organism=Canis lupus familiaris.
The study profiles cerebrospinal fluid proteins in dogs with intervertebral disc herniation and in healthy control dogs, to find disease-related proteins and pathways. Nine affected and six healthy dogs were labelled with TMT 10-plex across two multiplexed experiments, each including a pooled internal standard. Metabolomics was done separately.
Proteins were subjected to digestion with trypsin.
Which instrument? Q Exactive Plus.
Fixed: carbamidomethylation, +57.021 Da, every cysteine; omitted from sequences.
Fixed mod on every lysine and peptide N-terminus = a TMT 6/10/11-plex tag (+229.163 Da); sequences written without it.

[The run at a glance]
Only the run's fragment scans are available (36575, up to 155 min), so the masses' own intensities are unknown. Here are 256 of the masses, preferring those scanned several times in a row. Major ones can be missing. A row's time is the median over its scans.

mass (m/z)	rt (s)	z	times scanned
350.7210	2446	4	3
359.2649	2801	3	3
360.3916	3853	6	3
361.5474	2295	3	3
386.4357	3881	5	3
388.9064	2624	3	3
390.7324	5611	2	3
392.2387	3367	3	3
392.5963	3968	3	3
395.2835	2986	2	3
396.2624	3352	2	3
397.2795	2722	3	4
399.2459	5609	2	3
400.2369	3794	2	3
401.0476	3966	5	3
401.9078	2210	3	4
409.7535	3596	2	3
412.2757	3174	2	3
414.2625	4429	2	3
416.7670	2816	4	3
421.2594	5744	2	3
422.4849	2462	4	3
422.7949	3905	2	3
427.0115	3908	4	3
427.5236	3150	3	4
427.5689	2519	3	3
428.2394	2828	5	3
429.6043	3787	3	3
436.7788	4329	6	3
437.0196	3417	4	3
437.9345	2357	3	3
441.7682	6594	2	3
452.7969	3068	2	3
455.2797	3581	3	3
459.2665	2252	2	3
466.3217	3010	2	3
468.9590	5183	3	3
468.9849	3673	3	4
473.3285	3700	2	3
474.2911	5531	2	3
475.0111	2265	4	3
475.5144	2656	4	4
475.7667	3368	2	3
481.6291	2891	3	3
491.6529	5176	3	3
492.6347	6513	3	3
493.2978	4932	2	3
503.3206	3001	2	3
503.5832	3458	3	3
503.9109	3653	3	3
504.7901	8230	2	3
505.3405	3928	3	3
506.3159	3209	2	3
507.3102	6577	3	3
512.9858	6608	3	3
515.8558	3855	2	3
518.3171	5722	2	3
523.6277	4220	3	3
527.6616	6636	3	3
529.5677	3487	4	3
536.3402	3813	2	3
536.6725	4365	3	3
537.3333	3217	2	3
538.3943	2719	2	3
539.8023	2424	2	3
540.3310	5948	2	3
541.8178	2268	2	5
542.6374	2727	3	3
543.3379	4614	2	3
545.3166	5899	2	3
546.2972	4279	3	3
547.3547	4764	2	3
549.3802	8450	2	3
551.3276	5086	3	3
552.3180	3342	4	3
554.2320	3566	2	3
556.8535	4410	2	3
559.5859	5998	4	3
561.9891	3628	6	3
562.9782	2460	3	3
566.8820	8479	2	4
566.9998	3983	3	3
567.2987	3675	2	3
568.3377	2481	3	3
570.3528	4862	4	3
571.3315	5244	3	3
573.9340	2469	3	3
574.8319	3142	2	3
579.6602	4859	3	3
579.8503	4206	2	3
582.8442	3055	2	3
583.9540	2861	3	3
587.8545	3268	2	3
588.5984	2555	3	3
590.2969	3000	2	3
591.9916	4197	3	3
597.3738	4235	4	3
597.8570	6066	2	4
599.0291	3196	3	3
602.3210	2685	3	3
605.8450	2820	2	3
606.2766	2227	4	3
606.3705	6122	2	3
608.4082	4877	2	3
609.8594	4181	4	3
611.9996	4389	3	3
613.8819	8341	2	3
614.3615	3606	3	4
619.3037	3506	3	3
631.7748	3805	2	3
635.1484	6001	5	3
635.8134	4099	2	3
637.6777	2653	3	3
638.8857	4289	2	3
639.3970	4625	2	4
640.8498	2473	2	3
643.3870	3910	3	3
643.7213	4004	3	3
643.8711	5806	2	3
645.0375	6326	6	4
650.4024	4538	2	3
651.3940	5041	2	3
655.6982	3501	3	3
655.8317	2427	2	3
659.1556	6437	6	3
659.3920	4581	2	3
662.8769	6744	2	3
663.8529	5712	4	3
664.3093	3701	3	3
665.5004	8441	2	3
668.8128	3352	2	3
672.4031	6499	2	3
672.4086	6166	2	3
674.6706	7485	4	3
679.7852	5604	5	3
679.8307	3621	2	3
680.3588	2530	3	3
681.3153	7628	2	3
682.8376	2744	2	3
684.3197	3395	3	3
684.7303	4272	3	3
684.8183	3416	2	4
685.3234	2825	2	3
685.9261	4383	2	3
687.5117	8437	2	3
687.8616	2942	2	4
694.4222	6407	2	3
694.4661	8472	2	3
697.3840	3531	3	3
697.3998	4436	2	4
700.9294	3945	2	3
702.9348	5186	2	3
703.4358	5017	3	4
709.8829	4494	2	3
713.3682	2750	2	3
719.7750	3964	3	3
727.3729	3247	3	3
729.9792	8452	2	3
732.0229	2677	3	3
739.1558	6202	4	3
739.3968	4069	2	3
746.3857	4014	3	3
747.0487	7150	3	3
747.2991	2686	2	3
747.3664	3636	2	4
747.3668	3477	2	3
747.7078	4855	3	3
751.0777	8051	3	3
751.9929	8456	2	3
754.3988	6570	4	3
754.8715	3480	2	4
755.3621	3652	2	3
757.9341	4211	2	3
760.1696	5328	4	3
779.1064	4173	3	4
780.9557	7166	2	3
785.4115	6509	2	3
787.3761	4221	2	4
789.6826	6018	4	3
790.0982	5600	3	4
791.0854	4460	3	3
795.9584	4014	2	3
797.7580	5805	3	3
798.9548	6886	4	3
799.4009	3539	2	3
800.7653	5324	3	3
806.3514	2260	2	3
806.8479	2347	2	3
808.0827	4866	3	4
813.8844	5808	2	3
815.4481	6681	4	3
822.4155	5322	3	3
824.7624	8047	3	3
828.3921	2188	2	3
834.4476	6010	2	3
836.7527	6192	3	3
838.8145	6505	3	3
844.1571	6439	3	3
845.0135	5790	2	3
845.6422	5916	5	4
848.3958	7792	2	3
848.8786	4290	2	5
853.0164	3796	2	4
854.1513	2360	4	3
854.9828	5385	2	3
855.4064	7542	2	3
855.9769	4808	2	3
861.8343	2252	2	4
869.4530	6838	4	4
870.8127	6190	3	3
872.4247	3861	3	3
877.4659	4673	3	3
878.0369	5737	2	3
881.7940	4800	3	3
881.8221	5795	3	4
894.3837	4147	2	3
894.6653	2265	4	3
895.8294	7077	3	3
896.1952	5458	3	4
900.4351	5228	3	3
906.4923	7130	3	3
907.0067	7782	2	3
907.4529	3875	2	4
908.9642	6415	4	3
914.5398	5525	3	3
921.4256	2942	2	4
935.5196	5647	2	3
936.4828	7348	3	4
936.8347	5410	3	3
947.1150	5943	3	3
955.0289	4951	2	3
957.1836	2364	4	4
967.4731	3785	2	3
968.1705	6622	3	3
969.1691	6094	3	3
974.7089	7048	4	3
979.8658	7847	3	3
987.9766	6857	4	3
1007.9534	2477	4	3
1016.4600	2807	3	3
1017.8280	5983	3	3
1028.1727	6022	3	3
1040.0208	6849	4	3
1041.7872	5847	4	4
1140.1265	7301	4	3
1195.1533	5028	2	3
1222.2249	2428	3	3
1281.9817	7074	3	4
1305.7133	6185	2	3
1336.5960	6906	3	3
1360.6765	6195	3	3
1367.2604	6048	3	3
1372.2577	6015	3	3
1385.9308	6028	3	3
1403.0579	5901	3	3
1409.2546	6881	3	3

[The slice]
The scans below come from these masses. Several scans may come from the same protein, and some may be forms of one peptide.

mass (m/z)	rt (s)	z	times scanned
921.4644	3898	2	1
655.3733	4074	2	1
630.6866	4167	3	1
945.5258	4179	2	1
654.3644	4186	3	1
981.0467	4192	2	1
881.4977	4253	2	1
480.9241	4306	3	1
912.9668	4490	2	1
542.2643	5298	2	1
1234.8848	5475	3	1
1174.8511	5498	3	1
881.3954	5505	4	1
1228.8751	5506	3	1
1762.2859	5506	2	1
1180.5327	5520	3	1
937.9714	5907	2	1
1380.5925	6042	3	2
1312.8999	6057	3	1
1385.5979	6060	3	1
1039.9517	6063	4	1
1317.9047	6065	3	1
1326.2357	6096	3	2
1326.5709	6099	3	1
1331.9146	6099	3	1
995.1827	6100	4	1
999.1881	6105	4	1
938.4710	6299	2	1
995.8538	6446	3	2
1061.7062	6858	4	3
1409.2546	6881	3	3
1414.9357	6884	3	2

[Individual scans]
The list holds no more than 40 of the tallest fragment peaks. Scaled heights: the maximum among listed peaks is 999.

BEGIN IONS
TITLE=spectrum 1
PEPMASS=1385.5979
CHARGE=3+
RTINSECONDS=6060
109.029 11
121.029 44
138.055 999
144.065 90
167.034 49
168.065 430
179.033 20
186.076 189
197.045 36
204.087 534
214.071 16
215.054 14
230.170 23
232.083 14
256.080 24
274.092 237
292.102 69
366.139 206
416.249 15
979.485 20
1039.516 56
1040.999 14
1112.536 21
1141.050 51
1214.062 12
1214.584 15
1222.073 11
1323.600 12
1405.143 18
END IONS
Identified fragments: nothing assigned
Peptide call: unknown

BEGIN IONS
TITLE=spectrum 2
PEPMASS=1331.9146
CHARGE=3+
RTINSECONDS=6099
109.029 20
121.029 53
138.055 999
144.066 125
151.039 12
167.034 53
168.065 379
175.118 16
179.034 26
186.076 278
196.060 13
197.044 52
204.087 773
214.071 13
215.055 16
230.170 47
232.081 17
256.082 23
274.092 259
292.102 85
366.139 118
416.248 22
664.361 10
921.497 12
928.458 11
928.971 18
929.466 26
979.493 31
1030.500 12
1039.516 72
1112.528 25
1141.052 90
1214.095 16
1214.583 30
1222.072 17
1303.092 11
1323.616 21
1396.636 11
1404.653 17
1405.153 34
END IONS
Identified fragments: 175.118 = y1 +R; 416.248 = b1 +W; 664.361 = b3 +FT; 921.497 = b6 +SGL; 138.055 = oxonium HexNAc fragment; 144.066 = oxonium HexNAc fragment; 168.065 = oxonium HexNAc-2H2O; 186.076 = oxonium HexNAc-H2O; 204.087 = oxonium HexNAc; 366.139 = oxonium HexHexNAc; 1039.516 = Y1 2+; 1112.528 = Y1+Fuc 2+; 1141.052 = Y2 2+; 1214.095 = Y2+Fuc 2+; 1222.072 = Y3 2+; 1303.092 = Y4 2+; 230.170 = cleaved tag
Peptide call: WFTSGLASNSSWFR with an N-glycan of about 2118 Da, composition not settled, taking the precursor as the M+1 isotope peak
Confidence: 90%
From: Prostaglandin-H2 D-isomerase (PTGDS, Q9XS65)

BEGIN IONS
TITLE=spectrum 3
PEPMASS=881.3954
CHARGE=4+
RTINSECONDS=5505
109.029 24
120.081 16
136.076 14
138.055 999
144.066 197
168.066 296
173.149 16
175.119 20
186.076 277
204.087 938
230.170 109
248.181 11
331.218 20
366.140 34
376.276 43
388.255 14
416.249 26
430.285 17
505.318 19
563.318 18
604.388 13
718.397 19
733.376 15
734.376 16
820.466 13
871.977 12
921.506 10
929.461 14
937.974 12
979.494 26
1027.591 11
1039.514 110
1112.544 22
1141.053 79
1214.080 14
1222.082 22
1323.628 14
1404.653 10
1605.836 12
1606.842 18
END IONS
Identified fragments: 175.119 = y1 +R; 416.249 = b1 +W; 563.318 = b2 +F; 921.506 = b6; 733.376 = b4-H2O; 388.255 = a1; 138.055 = oxonium HexNAc fragment; 144.066 = oxonium HexNAc fragment; 168.066 = oxonium HexNAc-2H2O; 186.076 = oxonium HexNAc-H2O; 204.087 = oxonium HexNAc; 366.140 = oxonium HexHexNAc; 937.974 = Y0 2+; 1039.514 = Y1 2+; 1112.544 = Y1+Fuc 2+; 1141.053 = Y2 2+; 1214.080 = Y2+Fuc 2+; 1222.082 = Y3 2+; 120.081 = Imm-F; 230.170 = cleaved tag
Peptide call: WFTSGLASN[Glycan:HexNAc5Hex3Fuc1]SSWFR
Confidence: 90%
From: Prostaglandin-H2 D-isomerase (PTGDS, Q9XS65)

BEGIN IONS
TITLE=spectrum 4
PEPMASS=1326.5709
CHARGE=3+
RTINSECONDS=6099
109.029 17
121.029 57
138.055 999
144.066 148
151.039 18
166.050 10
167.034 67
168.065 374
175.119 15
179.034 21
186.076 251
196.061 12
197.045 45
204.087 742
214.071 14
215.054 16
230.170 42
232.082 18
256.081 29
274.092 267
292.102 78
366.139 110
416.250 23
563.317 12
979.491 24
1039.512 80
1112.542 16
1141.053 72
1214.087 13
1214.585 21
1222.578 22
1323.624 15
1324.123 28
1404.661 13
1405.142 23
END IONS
Identified fragments: 175.119 = y1 +R; 416.250 = b1 +W; 563.317 = b2 +F; 138.055 = oxonium HexNAc fragment; 144.066 = oxonium HexNAc fragment; 168.065 = oxonium HexNAc-2H2O; 186.076 = oxonium HexNAc-H2O; 204.087 = oxonium HexNAc; 274.092 = oxonium NeuAc-H2O; 292.102 = oxonium NeuAc; 366.139 = oxonium HexHexNAc; 1039.512 = Y1 2+; 1112.542 = Y1+Fuc 2+; 1141.053 = Y2 2+; 1214.087 = Y2+Fuc 2+; 230.170 = cleaved tag; 1214.585 = Y2+Fuc 2+ M+1
Peptide call: WFTSGLASN[Glycan:HexNAc5Hex4Fuc1NeuAc1]SSWFR selected as M+2
Confidence: 90%
From: Prostaglandin-H2 D-isomerase (PTGDS, Q9XS65)

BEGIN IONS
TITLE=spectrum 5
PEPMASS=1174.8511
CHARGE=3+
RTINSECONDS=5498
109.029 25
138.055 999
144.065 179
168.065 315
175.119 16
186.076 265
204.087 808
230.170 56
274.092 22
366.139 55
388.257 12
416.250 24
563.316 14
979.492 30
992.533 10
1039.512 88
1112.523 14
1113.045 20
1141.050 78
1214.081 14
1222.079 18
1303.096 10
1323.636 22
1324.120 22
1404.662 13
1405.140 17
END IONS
Identified fragments: 175.119 = y1 +R; 416.250 = b1 +W; 563.316 = b2 +F; 992.533 = b7; 388.257 = a1; 138.055 = oxonium HexNAc fragment; 144.065 = oxonium HexNAc fragment; 168.065 = oxonium HexNAc-2H2O; 186.076 = oxonium HexNAc-H2O; 204.087 = oxonium HexNAc; 366.139 = oxonium HexHexNAc; 1039.512 = Y1 2+; 1112.523 = Y1+Fuc 2+; 1141.050 = Y2 2+; 1214.081 = Y2+Fuc 2+; 1222.079 = Y3 2+; 1303.096 = Y4 2+; 230.170 = cleaved tag
Peptide call: WFTSGLASNSSWFR with an N-glycan of about 1648 Da, composition not settled
Confidence: 90%
From: Prostaglandin-H2 D-isomerase (PTGDS, Q9XS65)

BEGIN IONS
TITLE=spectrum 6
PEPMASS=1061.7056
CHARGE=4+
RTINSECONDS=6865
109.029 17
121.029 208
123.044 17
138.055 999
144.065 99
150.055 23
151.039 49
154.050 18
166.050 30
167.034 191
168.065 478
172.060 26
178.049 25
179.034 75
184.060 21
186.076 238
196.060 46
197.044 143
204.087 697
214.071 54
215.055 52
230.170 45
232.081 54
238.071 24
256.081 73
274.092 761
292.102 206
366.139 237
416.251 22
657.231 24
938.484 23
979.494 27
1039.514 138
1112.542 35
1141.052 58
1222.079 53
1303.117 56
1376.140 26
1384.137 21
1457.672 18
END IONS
Identified fragments: nothing assigned
Peptide call: no peptide assigned

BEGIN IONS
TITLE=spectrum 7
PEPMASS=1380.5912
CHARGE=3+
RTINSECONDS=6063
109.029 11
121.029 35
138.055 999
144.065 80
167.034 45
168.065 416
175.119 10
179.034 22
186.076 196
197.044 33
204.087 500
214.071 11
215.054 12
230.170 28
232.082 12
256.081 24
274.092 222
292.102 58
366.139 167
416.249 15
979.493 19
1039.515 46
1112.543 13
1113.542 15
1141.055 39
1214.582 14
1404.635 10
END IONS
Identified fragments: nothing assigned
Peptide call: unknown

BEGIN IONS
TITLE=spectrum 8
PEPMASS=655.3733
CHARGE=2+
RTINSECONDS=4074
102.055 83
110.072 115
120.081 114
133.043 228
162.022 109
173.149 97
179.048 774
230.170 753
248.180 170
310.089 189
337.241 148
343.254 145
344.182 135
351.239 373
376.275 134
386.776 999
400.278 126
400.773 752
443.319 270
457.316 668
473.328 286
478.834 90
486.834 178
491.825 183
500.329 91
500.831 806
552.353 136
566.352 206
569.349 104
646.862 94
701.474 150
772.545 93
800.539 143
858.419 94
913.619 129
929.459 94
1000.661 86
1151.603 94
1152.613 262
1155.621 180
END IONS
Identified fragments: 179.048 = y1 +C; 310.089 = y2 +M; 701.474 = b2 +KN; 800.539 = b3 +V; 913.619 = b4 +L; 457.316 = b4 2+; 1000.661 = b5 +S; 500.831 = b5 2+; 566.352 = b6 2+ +M; 491.825 = b5-H2O 2+; 772.545 = a3; 646.862 = prec-NH3 2+; 133.043 = Imm-C(cam); 230.170 = cleaved tag
Peptide call: KNVLSMC
Confidence: 98%
From: Prostaglandin-H2 D-isomerase (PTGDS, Q9XS65)

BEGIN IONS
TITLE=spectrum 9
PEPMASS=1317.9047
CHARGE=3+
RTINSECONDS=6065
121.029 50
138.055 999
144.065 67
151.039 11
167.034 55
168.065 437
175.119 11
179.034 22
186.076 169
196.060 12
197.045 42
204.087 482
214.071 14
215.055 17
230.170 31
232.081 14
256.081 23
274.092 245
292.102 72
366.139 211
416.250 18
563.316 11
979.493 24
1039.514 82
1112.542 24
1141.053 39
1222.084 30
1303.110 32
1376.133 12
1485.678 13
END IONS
Identified fragments: 175.119 = y1 +R; 416.250 = b1 +W; 563.316 = b2 +F; 138.055 = oxonium HexNAc fragment; 144.065 = oxonium HexNAc fragment; 168.065 = oxonium HexNAc-2H2O; 186.076 = oxonium HexNAc-H2O; 204.087 = oxonium HexNAc; 366.139 = oxonium HexHexNAc; 1039.514 = Y1 2+; 1112.542 = Y1+Fuc 2+; 1141.053 = Y2 2+; 1222.084 = Y3 2+; 1303.110 = Y4 2+; 230.170 = cleaved tag
Peptide call: WFTSGLASNSSWFR carrying about 2077 Da of N-glycan of unsettled composition
Confidence: 90%
From: Prostaglandin-H2 D-isomerase (PTGDS, Q9XS65)

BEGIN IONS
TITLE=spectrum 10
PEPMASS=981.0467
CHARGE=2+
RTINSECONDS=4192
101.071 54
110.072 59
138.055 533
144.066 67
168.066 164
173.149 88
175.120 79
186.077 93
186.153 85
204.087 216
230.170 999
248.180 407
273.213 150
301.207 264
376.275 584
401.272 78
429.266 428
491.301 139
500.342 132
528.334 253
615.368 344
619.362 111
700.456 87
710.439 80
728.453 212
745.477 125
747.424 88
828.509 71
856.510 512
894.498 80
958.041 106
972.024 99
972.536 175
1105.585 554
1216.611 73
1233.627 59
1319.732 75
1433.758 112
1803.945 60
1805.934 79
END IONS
Identified fragments: 376.275 = y1 +K; 491.301 = y2 +D; 619.362 = y3 +Q; 747.424 = y4 +Q; 894.498 = y5 +F; 1105.585 = y7 +PN; 1433.758 = y10 +SLQ; 301.207 = b1 +A; 429.266 = b2 +Q; 528.334 = b3 +V; 615.368 = b4 +S; 728.453 = b5 +L; 856.510 = b6 +Q; 1216.611 = y8-NH3; 710.439 = b5-H2O; 273.213 = a1; 401.272 = a2; 500.342 = a3; 700.456 = a5; 828.509 = a6; 972.536 = prec-NH3 2+; 101.071 = Imm-Q; 230.170 = cleaved tag
Peptide call: AQVSLQPNFQQDK
Confidence: 99%
From: Prostaglandin-H2 D-isomerase (PTGDS, Q9XS65)

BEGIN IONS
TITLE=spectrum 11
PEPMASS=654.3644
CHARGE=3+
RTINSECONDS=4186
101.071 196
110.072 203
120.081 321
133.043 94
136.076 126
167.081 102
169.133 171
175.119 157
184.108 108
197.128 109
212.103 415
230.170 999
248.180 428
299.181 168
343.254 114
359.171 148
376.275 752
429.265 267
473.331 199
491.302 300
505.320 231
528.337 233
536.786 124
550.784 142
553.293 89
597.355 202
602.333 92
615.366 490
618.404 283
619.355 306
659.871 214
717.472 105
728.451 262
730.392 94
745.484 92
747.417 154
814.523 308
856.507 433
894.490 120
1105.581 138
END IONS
Same neutral mass as scan 10, in a different charge state and at about the same time. The peaks in common include scan 10's b5, b6, y1, y2, y3, y4, y5 and y7.
Identified fragments: 376.275 = y1 +K; 491.302 = y2 +D; 619.355 = y3 +Q; 747.417 = y4 +Q; 894.490 = y5 +F; 1105.581 = y7 +PN; 553.293 = y7 2+; 429.265 = b2 +AQ; 528.337 = b3 +V; 615.366 = b4 +S; 728.451 = b5 +L; 856.507 = b6 +Q; 602.333 = y3-NH3; 730.392 = y4-NH3; 597.355 = b4-H2O; 184.108 = internal-PN-CO; 212.103 = internal-PN; 359.171 = internal-PNF; 101.071 = Imm-Q; 120.081 = Imm-F; 230.170 = cleaved tag
Peptide call: AQVSLQPNFQQDK
Confidence: 99%
From: Prostaglandin-H2 D-isomerase (PTGDS, Q9XS65)

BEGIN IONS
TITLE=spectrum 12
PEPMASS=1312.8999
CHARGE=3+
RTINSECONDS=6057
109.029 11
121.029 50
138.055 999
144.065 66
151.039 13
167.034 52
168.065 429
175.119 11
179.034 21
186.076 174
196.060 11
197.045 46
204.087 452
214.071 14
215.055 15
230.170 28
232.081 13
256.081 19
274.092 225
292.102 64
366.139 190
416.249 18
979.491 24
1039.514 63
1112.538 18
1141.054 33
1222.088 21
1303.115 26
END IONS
Identified fragments: nothing assigned
Peptide call: not identified

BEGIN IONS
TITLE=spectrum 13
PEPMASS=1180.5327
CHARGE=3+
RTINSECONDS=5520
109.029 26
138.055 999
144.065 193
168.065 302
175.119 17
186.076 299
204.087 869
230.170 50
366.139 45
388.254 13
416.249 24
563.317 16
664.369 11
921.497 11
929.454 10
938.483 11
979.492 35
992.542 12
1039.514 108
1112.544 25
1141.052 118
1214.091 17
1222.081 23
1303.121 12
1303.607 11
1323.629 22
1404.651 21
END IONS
Identified fragments: 175.119 = y1 +R; 416.249 = b1 +W; 563.317 = b2 +F; 664.369 = b3 +T; 921.497 = b6 +SGL; 992.542 = b7 +A; 388.254 = a1; 138.055 = oxonium HexNAc fragment; 144.065 = oxonium HexNAc fragment; 168.065 = oxonium HexNAc-2H2O; 186.076 = oxonium HexNAc-H2O; 204.087 = oxonium HexNAc; 366.139 = oxonium HexHexNAc; 1039.514 = Y1 2+; 1141.052 = Y2 2+; 1222.081 = Y3 2+; 1303.121 = Y4 2+; 230.170 = cleaved tag
Peptide call: WFTSGLASNSSWFR, glycosylated (about 1664 Da of glycan, composition uncertain), taking the precursor as the M+1 isotope peak
Confidence: 90%
From: Prostaglandin-H2 D-isomerase (PTGDS, Q9XS65)

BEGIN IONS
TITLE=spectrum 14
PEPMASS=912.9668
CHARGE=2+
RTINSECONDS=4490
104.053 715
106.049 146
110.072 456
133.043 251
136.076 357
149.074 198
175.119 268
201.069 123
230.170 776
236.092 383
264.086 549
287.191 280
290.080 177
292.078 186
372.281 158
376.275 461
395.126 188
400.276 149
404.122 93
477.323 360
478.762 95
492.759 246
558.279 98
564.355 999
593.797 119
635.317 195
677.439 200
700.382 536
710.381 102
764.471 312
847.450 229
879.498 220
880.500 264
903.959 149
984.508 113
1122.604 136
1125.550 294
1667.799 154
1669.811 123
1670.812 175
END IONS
Identified fragments: 175.119 = y1 +R; 710.381 = y6; 1125.550 = y9 +FHM; 287.191 = b1 +G; 400.276 = b2 +L; 700.382 = b5 +GQD; 847.450 = b6 +F; 984.508 = b7 +H; 492.759 = b7 2+; 558.279 = b8 2+ +M; 593.797 = b9 2+ +A; 635.317 = b10-H2O 2+; 372.281 = a2; 903.959 = prec-H2O 2+; 104.053 = Imm-M; 110.072 = Imm-H; 136.076 = Imm-Y; 230.170 = cleaved tag
Peptide call: GLGQDFHMATLYSR
Confidence: 99%
From: Prostaglandin-H2 D-isomerase (PTGDS, Q9XS65)

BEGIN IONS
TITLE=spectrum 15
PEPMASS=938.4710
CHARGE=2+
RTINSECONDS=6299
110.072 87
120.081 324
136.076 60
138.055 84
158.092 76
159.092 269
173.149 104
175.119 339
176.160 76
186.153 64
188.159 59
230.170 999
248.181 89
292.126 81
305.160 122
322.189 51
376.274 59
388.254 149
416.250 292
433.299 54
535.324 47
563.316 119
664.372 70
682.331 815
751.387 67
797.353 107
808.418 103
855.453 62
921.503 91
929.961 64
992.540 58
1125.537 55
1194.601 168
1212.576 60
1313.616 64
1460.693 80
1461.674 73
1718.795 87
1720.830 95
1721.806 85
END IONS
Identified fragments: 175.119 = y1 +R; 322.189 = y2 +F; 682.331 = y5 +SSW; 797.353 = y6 +N[Deamidated]; 1125.537 = y10; 1212.576 = y11 +S; 1313.616 = y12 +T; 1460.693 = y13 +F; 416.250 = b1 +W; 563.316 = b2 +F; 664.372 = b3 +T; 751.387 = b4 +S; 808.418 = b5 +G; 921.503 = b6 +L; 992.540 = b7 +A; 1194.601 = b9 +SN[Deamidated]; 158.092 = y1-NH3; 305.160 = y2-NH3; 388.254 = a1; 535.324 = a2; 929.961 = prec-NH3 2+; 120.081 = Imm-F; 159.092 = Imm-W; 230.170 = cleaved tag
Peptide call: WFTSGLASN[Deamidated]SSWFR
Confidence: 90%
From: Prostaglandin-H2 D-isomerase (PTGDS, Q9XS65)

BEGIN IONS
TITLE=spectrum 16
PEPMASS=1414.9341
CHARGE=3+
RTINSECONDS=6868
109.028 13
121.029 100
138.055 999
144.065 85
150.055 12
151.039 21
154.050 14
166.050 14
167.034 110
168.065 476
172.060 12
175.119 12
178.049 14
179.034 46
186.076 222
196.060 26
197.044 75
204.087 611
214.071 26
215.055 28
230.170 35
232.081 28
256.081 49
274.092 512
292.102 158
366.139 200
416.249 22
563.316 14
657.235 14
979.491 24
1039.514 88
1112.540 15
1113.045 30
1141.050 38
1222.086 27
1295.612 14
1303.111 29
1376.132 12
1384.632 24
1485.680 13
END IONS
Identified fragments: 175.119 = y1 +R; 416.249 = b1 +W; 563.316 = b2 +F; 1295.612 = y12-NH3; 138.055 = oxonium HexNAc fragment; 144.065 = oxonium HexNAc fragment; 168.065 = oxonium HexNAc-2H2O; 186.076 = oxonium HexNAc-H2O; 204.087 = oxonium HexNAc; 274.092 = oxonium NeuAc-H2O; 292.102 = oxonium NeuAc; 366.139 = oxonium HexHexNAc; 657.235 = oxonium HexHexNAcNeuAc; 1039.514 = Y1 2+; 1112.540 = Y1+Fuc 2+; 1141.050 = Y2 2+; 1222.086 = Y3 2+; 1303.111 = Y4 2+; 230.170 = cleaved tag; 1113.045 = Y1+Fuc 2+ M+1
Peptide call: WFTSGLASNSSWFR carrying about 2368 Da of N-glycan of unsettled composition
Confidence: 90%
From: Prostaglandin-H2 D-isomerase (PTGDS, Q9XS65)

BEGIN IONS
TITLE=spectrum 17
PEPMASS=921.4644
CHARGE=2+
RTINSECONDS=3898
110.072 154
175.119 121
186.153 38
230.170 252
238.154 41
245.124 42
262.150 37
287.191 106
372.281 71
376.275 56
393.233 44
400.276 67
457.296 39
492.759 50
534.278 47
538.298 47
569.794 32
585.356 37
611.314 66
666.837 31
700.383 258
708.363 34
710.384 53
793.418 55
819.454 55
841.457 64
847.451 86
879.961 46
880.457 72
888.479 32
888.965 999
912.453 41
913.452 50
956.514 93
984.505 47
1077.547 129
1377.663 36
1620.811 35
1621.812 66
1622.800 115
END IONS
Identified fragments: 175.119 = y1 +R; 262.150 = y2 +S; 538.298 = y4 +LY; 710.384 = y6 +AT; 287.191 = b1 +G; 400.276 = b2 +L; 457.296 = b3 +G; 585.356 = b4 +Q; 700.383 = b5 +D; 847.451 = b6 +F; 984.505 = b7 +H; 492.759 = b7 2+; 245.124 = y2-NH3; 793.418 = y7-CH4SO; 1077.547 = y9-CH4SO; 1377.663 = y12-CH4SO; 372.281 = a2; 819.454 = a6; 956.514 = a7; 888.965 = prec-CH4SO 2+; 912.453 = prec-NH3 2+; 110.072 = Imm-H; 230.170 = cleaved tag
Peptide call: GLGQDFHM[Oxidation]ATLYSR selected as M+1
Confidence: 99%
From: Prostaglandin-H2 D-isomerase (PTGDS, Q9XS65)

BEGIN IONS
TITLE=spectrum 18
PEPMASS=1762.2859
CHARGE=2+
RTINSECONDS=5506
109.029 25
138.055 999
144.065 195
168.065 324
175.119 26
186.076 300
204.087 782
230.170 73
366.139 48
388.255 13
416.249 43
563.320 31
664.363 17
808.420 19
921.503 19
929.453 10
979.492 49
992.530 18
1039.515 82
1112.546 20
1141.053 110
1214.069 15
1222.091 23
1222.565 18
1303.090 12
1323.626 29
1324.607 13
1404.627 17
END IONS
Identified fragments: 175.119 = y1 +R; 416.249 = b1 +W; 563.320 = b2 +F; 664.363 = b3 +T; 808.420 = b5 +SG; 921.503 = b6 +L; 992.530 = b7 +A; 388.255 = a1; 138.055 = oxonium HexNAc fragment; 144.065 = oxonium HexNAc fragment; 168.065 = oxonium HexNAc-2H2O; 186.076 = oxonium HexNAc-H2O; 204.087 = oxonium HexNAc; 366.139 = oxonium HexHexNAc; 1039.515 = Y1 2+; 1112.546 = Y1+Fuc 2+; 1141.053 = Y2 2+; 1214.069 = Y2+Fuc 2+; 1222.091 = Y3 2+; 1303.090 = Y4 2+; 230.170 = cleaved tag
Peptide call: WFTSGLASNSSWFR with an N-glycan of about 1648 Da, composition not settled, taking the precursor as the M+1 isotope peak
Confidence: 90%
From: Prostaglandin-H2 D-isomerase (PTGDS, Q9XS65)

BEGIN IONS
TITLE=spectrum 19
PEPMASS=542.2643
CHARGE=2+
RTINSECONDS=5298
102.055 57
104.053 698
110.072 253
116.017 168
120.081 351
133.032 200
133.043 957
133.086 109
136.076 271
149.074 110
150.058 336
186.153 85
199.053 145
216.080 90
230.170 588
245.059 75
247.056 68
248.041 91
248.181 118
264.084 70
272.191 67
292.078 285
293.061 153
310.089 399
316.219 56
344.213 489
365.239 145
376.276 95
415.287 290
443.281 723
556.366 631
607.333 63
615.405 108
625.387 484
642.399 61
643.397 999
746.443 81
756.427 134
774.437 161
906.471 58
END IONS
Identified fragments: 150.058 = y1 +M; 310.089 = y2 +C; 344.213 = b1 +N; 443.281 = b2 +V; 556.366 = b3 +L; 643.397 = b4 +S; 774.437 = b5 +M; 292.078 = y2-H2O; 625.387 = b4-H2O; 756.427 = b5-H2O; 316.219 = a1; 415.287 = a2; 615.405 = a4; 746.443 = a5; 104.053 = Imm-M; 133.043 = Imm-C(cam); 230.170 = cleaved tag
Peptide call: NVLSMCM
Confidence: 99%
From: Prostaglandin-H2 D-isomerase (PTGDS, Q9XS65)

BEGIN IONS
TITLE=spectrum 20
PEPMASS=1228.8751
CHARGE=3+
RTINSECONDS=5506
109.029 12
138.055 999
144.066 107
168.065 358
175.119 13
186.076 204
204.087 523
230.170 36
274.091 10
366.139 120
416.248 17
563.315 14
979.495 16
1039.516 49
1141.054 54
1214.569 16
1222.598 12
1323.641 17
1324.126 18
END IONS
Identified fragments: 175.119 = y1 +R; 416.248 = b1 +W; 563.315 = b2 +F; 138.055 = oxonium HexNAc fragment; 144.066 = oxonium HexNAc fragment; 168.065 = oxonium HexNAc-2H2O; 186.076 = oxonium HexNAc-H2O; 204.087 = oxonium HexNAc; 366.139 = oxonium HexHexNAc; 1039.516 = Y1 2+; 1141.054 = Y2 2+; 230.170 = cleaved tag
Peptide call: WFTSGLASNSSWFR carrying about 1810 Da of N-glycan of unsettled composition
Confidence: 90%
From: Prostaglandin-H2 D-isomerase (PTGDS, Q9XS65)

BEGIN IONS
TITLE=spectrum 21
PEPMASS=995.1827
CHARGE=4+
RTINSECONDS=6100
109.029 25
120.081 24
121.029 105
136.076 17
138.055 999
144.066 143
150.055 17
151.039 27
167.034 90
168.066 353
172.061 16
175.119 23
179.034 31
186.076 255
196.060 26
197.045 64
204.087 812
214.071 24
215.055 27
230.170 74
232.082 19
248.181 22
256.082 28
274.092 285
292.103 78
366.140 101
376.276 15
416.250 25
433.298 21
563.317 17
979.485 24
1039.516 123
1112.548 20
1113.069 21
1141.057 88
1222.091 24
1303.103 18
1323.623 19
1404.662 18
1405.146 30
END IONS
Identified fragments: 175.119 = y1 +R; 416.250 = b1 +W; 563.317 = b2 +F; 138.055 = oxonium HexNAc fragment; 144.066 = oxonium HexNAc fragment; 168.066 = oxonium HexNAc-2H2O; 186.076 = oxonium HexNAc-H2O; 204.087 = oxonium HexNAc; 274.092 = oxonium NeuAc-H2O; 292.103 = oxonium NeuAc; 366.140 = oxonium HexHexNAc; 1039.516 = Y1 2+; 1112.548 = Y1+Fuc 2+; 1141.057 = Y2 2+; 1222.091 = Y3 2+; 1303.103 = Y4 2+; 120.081 = Imm-F; 230.170 = cleaved tag
Peptide call: WFTSGLASN[Glycan:HexNAc5Hex4Fuc1NeuAc1]SSWFR selected as M+2
Confidence: 90%
From: Prostaglandin-H2 D-isomerase (PTGDS, Q9XS65)

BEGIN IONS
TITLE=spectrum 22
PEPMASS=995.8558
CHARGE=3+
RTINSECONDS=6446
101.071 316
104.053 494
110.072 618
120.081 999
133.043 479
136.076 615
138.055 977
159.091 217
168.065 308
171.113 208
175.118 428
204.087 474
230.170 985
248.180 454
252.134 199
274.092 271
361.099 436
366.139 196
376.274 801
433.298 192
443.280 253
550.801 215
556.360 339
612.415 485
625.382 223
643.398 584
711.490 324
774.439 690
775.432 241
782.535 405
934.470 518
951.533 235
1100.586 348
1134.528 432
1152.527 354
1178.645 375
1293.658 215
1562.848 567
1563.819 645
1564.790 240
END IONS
Identified fragments: 175.118 = y1 +R; 951.533 = y8; 1178.645 = y11 +GGL; 1293.658 = y12 +D; 1562.848 = y15 +PTA; 443.280 = b2 +NV; 556.360 = b3 +L; 643.398 = b4 +S; 774.439 = b5 +M; 934.470 = b6 +C; 1152.527 = b8 +MS; 625.382 = b4-H2O; 1134.528 = b8-H2O; 104.053 = Imm-M; 120.081 = Imm-F; 133.043 = Imm-C(cam); 230.170 = cleaved tag
Peptide call: NVLSMCMSVVAPTADGGLNLTSTFLR selected as M+2
Confidence: 90%
From: Prostaglandin-H2 D-isomerase (PTGDS, Q9XS65)

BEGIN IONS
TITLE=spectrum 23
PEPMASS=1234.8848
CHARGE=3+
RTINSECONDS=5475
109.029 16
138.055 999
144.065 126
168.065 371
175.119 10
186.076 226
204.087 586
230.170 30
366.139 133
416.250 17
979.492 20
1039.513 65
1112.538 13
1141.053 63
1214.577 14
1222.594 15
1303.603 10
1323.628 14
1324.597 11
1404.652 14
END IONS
Identified fragments: nothing assigned
Peptide call: unknown

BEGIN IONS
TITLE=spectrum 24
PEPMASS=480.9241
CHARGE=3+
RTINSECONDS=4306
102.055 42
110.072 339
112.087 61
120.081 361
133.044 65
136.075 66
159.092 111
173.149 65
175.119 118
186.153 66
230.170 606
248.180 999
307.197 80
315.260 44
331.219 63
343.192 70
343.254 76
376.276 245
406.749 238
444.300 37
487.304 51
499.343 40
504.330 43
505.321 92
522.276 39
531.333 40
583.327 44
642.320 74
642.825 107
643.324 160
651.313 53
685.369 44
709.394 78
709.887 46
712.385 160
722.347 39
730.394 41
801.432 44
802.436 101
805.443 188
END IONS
Identified fragments: nothing assigned
Peptide call: no reliable match

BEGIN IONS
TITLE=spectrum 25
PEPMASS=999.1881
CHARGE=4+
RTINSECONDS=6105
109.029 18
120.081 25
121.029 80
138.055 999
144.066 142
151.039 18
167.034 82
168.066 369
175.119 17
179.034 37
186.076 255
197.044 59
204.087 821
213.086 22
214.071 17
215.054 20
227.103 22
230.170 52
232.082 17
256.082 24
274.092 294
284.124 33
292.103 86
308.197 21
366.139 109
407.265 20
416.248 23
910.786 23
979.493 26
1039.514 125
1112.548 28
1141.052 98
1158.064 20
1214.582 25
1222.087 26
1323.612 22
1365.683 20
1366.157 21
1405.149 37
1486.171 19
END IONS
Identified fragments: nothing assigned
Peptide call: none found

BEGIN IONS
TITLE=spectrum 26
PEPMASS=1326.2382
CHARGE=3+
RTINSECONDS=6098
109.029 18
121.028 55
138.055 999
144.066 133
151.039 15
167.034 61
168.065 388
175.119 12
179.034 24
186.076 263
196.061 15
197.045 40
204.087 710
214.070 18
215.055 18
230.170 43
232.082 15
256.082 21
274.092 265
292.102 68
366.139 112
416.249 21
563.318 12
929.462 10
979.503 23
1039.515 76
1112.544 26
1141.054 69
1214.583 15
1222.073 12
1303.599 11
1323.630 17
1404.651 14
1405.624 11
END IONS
Identified fragments: 175.119 = y1 +R; 416.249 = b1 +W; 563.318 = b2 +F; 138.055 = oxonium HexNAc fragment; 144.066 = oxonium HexNAc fragment; 168.065 = oxonium HexNAc-2H2O; 186.076 = oxonium HexNAc-H2O; 204.087 = oxonium HexNAc; 274.092 = oxonium NeuAc-H2O; 292.102 = oxonium NeuAc; 366.139 = oxonium HexHexNAc; 1039.515 = Y1 2+; 1112.544 = Y1+Fuc 2+; 1141.054 = Y2 2+; 1222.073 = Y3 2+; 230.170 = cleaved tag
Peptide call: WFTSGLASN[Glycan:HexNAc5Hex4Fuc1NeuAc1]SSWFR selected as M+1
Confidence: 90%
From: Prostaglandin-H2 D-isomerase (PTGDS, Q9XS65)

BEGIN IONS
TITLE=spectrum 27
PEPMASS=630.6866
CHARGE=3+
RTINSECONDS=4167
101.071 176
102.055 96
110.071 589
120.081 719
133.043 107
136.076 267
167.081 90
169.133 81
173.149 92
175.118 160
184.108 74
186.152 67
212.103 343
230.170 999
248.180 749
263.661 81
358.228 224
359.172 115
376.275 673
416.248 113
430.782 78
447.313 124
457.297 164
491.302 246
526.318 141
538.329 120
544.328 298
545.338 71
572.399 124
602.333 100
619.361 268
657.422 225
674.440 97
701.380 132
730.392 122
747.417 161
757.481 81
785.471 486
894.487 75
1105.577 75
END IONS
Relative to scan 11, this peptide measures about 71.03 Da lighter. The peaks in common include scan 11's y1, y2, y3, y4, y5 and y7. Moved by the same mass: that scan's b2 to 358.228 (b1 here), b3 to 457.297 (b2 here), b4 to 544.328 (b3 here), b6 to 785.471 (b5 here).
Identified fragments: 376.275 = y1 +K; 491.302 = y2 +D; 619.361 = y3 +Q; 747.417 = y4 +Q; 894.487 = y5 +F; 1105.577 = y7 +PN; 358.228 = b1 +Q; 457.297 = b2 +V; 544.328 = b3 +S; 785.471 = b5 +LQ; 602.333 = y3-NH3; 730.392 = y4-NH3; 526.318 = b3-H2O; 757.481 = a5; 184.108 = internal-PN-CO; 212.103 = internal-PN; 359.172 = internal-PNF; 101.071 = Imm-Q; 120.081 = Imm-F; 230.170 = cleaved tag
Peptide call: QVSLQPNFQQDK
Confidence: 99%
From: Prostaglandin-H2 D-isomerase (PTGDS, Q9XS65)

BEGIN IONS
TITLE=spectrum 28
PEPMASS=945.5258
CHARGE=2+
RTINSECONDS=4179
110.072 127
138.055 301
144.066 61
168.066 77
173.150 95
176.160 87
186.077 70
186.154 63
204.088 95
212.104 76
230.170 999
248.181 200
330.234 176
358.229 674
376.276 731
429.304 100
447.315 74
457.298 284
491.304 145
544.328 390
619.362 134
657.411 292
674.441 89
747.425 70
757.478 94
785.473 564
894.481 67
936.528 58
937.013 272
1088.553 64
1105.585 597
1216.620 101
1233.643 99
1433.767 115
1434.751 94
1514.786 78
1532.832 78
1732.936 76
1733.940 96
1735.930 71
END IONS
Same neutral mass as scan 27, in a different charge state and at about the same time. Recurring here: scan 27's b3, b5, y1, y2, y3, y4, y5 and y7.
Identified fragments: 376.276 = y1 +K; 491.304 = y2 +D; 619.362 = y3 +Q; 747.425 = y4 +Q; 894.481 = y5 +F; 1105.585 = y7 +PN; 1233.643 = y8 +Q; 1433.767 = y10 +SL; 1532.832 = y11 +V; 358.229 = b1 +Q; 457.298 = b2 +V; 544.328 = b3 +S; 657.411 = b4 +L; 785.473 = b5 +Q; 1514.786 = b11; 1088.553 = y7-NH3; 1216.620 = y8-NH3; 330.234 = a1; 429.304 = a2; 757.478 = a5; 936.528 = prec-H2O 2+; 937.013 = prec-NH3 2+; 212.104 = internal-PN; 230.170 = cleaved tag
Peptide call: QVSLQPNFQQDK
Confidence: 99%
From: Prostaglandin-H2 D-isomerase (PTGDS, Q9XS65)

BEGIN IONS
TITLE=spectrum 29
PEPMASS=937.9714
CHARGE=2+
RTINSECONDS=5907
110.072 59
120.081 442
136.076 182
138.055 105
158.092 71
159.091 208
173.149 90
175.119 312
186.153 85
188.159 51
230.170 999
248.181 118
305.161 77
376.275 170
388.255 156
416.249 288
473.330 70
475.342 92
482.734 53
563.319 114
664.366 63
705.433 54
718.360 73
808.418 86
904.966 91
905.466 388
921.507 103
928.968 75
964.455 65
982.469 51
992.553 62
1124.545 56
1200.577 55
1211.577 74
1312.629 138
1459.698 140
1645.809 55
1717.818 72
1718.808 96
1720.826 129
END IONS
Against scan 15, the neutral mass is about 1.00 Da lighter. The peaks in common include scan 15's b1, b2, b3, b5, b6 and y1. Shifted by that mass: scan 15's y10 to 1124.545, y11 to 1211.577, y12 to 1312.629, y13 to 1459.698.
Identified fragments: 175.119 = y1 +R; 1124.545 = y10; 1211.577 = y11 +S; 1312.629 = y12 +T; 1459.698 = y13 +F; 416.249 = b1 +W; 563.319 = b2 +F; 664.366 = b3 +T; 808.418 = b5 +SG; 921.507 = b6 +L; 158.092 = y1-NH3; 305.161 = y2-NH3; 388.255 = a1; 928.968 = prec-H2O 2+; 120.081 = Imm-F; 159.091 = Imm-W; 230.170 = cleaved tag
Peptide call: WFTSGLASNSSWFR
Confidence: 99%
From: Prostaglandin-H2 D-isomerase (PTGDS, Q9XS65)

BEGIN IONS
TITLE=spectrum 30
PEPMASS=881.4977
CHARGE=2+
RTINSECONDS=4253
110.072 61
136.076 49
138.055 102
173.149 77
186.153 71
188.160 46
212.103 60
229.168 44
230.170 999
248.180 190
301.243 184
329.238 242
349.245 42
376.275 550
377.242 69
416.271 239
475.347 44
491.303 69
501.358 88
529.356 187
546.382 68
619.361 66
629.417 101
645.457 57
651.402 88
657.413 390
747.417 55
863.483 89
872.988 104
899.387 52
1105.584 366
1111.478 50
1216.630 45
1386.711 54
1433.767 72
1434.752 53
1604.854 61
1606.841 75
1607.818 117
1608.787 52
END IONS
Relative to scan 28, the neutral mass is about 128.06 Da lighter. The peaks in common include that scan's y1, y2, y3, y4, y7 and y10. Moved by the same mass: scan 28's b2 to 329.238 (b1 here), b3 to 416.271 (b2 here), b4 to 529.356 (b3 here), b5 to 657.413 (b4 here), b11 to 1386.711 (b10 here).
Identified fragments: 376.275 = y1 +K; 491.303 = y2 +D; 619.361 = y3 +Q; 747.417 = y4 +Q; 1105.584 = y7 +PNF; 1433.767 = y10 +SLQ; 329.238 = b1 +V; 416.271 = b2 +S; 529.356 = b3 +L; 657.413 = b4 +Q; 1386.711 = b10; 301.243 = a1; 501.358 = a3; 629.417 = a4; 872.988 = prec-NH3 2+; 212.103 = internal-PN; 230.170 = cleaved tag
Peptide call: VSLQPNFQQDK
Confidence: 99%
From: Prostaglandin-H2 D-isomerase (PTGDS, Q9XS65)

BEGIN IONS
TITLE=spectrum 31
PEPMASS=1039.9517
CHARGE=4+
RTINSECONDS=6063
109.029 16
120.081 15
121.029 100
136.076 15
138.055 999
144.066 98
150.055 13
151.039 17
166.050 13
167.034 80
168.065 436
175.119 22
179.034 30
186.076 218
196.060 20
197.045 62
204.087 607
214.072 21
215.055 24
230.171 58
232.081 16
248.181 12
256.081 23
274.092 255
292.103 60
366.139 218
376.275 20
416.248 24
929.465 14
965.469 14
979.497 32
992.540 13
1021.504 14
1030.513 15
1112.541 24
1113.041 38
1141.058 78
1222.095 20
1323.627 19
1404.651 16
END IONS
Identified fragments: 175.119 = y1 +R; 416.248 = b1 +W; 992.540 = b7; 138.055 = oxonium HexNAc fragment; 144.066 = oxonium HexNAc fragment; 168.065 = oxonium HexNAc-2H2O; 186.076 = oxonium HexNAc-H2O; 204.087 = oxonium HexNAc; 366.139 = oxonium HexHexNAc; 1112.541 = Y1+Fuc 2+; 1141.058 = Y2 2+; 1222.095 = Y3 2+; 120.081 = Imm-F; 230.171 = cleaved tag; 1113.041 = Y1+Fuc 2+ M+1
Peptide call: WFTSGLASNSSWFR carrying about 2280 Da of N-glycan of unsettled composition, taking the precursor as the M+2 isotope peak
Confidence: 90%
From: Prostaglandin-H2 D-isomerase (PTGDS, Q9XS65)

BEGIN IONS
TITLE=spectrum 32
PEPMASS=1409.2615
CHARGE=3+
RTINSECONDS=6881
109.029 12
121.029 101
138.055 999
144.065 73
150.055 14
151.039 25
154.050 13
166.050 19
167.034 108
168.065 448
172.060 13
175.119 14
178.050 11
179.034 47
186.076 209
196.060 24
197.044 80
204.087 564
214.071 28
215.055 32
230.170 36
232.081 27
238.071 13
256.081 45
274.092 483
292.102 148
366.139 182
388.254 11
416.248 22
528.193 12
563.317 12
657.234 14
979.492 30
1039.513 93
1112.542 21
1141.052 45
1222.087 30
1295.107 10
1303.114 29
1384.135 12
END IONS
Identified fragments: 175.119 = y1 +R; 416.248 = b1 +W; 563.317 = b2 +F; 388.254 = a1; 138.055 = oxonium HexNAc fragment; 144.065 = oxonium HexNAc fragment; 168.065 = oxonium HexNAc-2H2O; 186.076 = oxonium HexNAc-H2O; 204.087 = oxonium HexNAc; 274.092 = oxonium NeuAc-H2O; 292.102 = oxonium NeuAc; 366.139 = oxonium HexHexNAc; 528.193 = oxonium Hex2HexNAc; 657.234 = oxonium HexHexNAcNeuAc; 1039.513 = Y1 2+; 1112.542 = Y1+Fuc 2+; 1141.052 = Y2 2+; 1222.087 = Y3 2+; 1303.114 = Y4 2+; 1384.135 = Y5 2+; 230.170 = cleaved tag
Peptide call: WFTSGLASN[Glycan:HexNAc4Hex5Fuc1NeuAc2]SSWFR
Confidence: 90%
From: Prostaglandin-H2 D-isomerase (PTGDS, Q9XS65)

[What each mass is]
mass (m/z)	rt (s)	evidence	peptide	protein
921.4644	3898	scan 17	GLGQDFHM[Oxidation]ATLYSR selected as M+1	PTGDS
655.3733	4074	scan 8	KNVLSMC	PTGDS
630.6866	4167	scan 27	QVSLQPNFQQDK	PTGDS
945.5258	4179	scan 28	QVSLQPNFQQDK	PTGDS
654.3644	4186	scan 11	AQVSLQPNFQQDK	PTGDS
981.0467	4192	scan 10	AQVSLQPNFQQDK	PTGDS
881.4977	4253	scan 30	VSLQPNFQQDK	PTGDS
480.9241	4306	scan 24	not assigned	-
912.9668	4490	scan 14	GLGQDFHMATLYSR	PTGDS
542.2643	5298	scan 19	NVLSMCM	PTGDS
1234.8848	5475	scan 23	not assigned	-
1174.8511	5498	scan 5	WFTSGLASNSSWFR carrying about 1648 Da of N-glycan of unsettled composition	PTGDS
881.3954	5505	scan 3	WFTSGLASN[Glycan:HexNAc5Hex3Fuc1]SSWFR	PTGDS
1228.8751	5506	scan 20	WFTSGLASNSSWFR, glycosylated (about 1810 Da of glycan, composition uncertain)	PTGDS
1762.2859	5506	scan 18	WFTSGLASNSSWFR, glycosylated (about 1648 Da of glycan, composition uncertain), taking the precursor as the M+1 isotope peak	PTGDS
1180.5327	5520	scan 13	WFTSGLASNSSWFR plus an N-glycan near 1664 Da; its composition is open, taking the precursor as the M+1 isotope peak	PTGDS
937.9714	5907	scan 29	WFTSGLASNSSWFR	PTGDS
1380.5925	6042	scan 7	not assigned	-
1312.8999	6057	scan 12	not assigned	-
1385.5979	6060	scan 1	not assigned	-
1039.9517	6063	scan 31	WFTSGLASNSSWFR with an N-glycan of about 2280 Da, composition not settled, taking the precursor as the M+2 isotope peak	PTGDS
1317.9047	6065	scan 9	WFTSGLASNSSWFR plus an N-glycan near 2077 Da; its composition is open	PTGDS
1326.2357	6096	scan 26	WFTSGLASN[Glycan:HexNAc5Hex4Fuc1NeuAc1]SSWFR selected as M+1	PTGDS
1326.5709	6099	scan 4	WFTSGLASN[Glycan:HexNAc5Hex4Fuc1NeuAc1]SSWFR selected as M+2	PTGDS
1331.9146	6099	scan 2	WFTSGLASNSSWFR carrying about 2118 Da of N-glycan of unsettled composition, taking the precursor as the M+1 isotope peak	PTGDS
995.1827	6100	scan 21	WFTSGLASN[Glycan:HexNAc5Hex4Fuc1NeuAc1]SSWFR selected as M+2	PTGDS
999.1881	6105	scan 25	not assigned	-
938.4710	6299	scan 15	WFTSGLASN[Deamidated]SSWFR	PTGDS
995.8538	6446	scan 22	NVLSMCMSVVAPTADGGLNLTSTFLR selected as M+2	PTGDS
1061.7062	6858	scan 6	not assigned	-
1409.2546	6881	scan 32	WFTSGLASN[Glycan:HexNAc4Hex5Fuc1NeuAc2]SSWFR	PTGDS
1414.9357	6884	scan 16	WFTSGLASNSSWFR, glycosylated (about 2368 Da of glycan, composition uncertain)	PTGDS

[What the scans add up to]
- Scans 2, 3, 4, 5, 8, 9, 10, 11, 13, 14, 15, 16, 17, 18, 19, 20, 21, 22, 26, 27, 28, 29, 30, 31 and 32: 8 peptides of Prostaglandin-H2 D-isomerase (PTGDS, Q9XS65). These scans cover residues 26-38, 43-56, 59-85 and 138-151 of its 191 residues.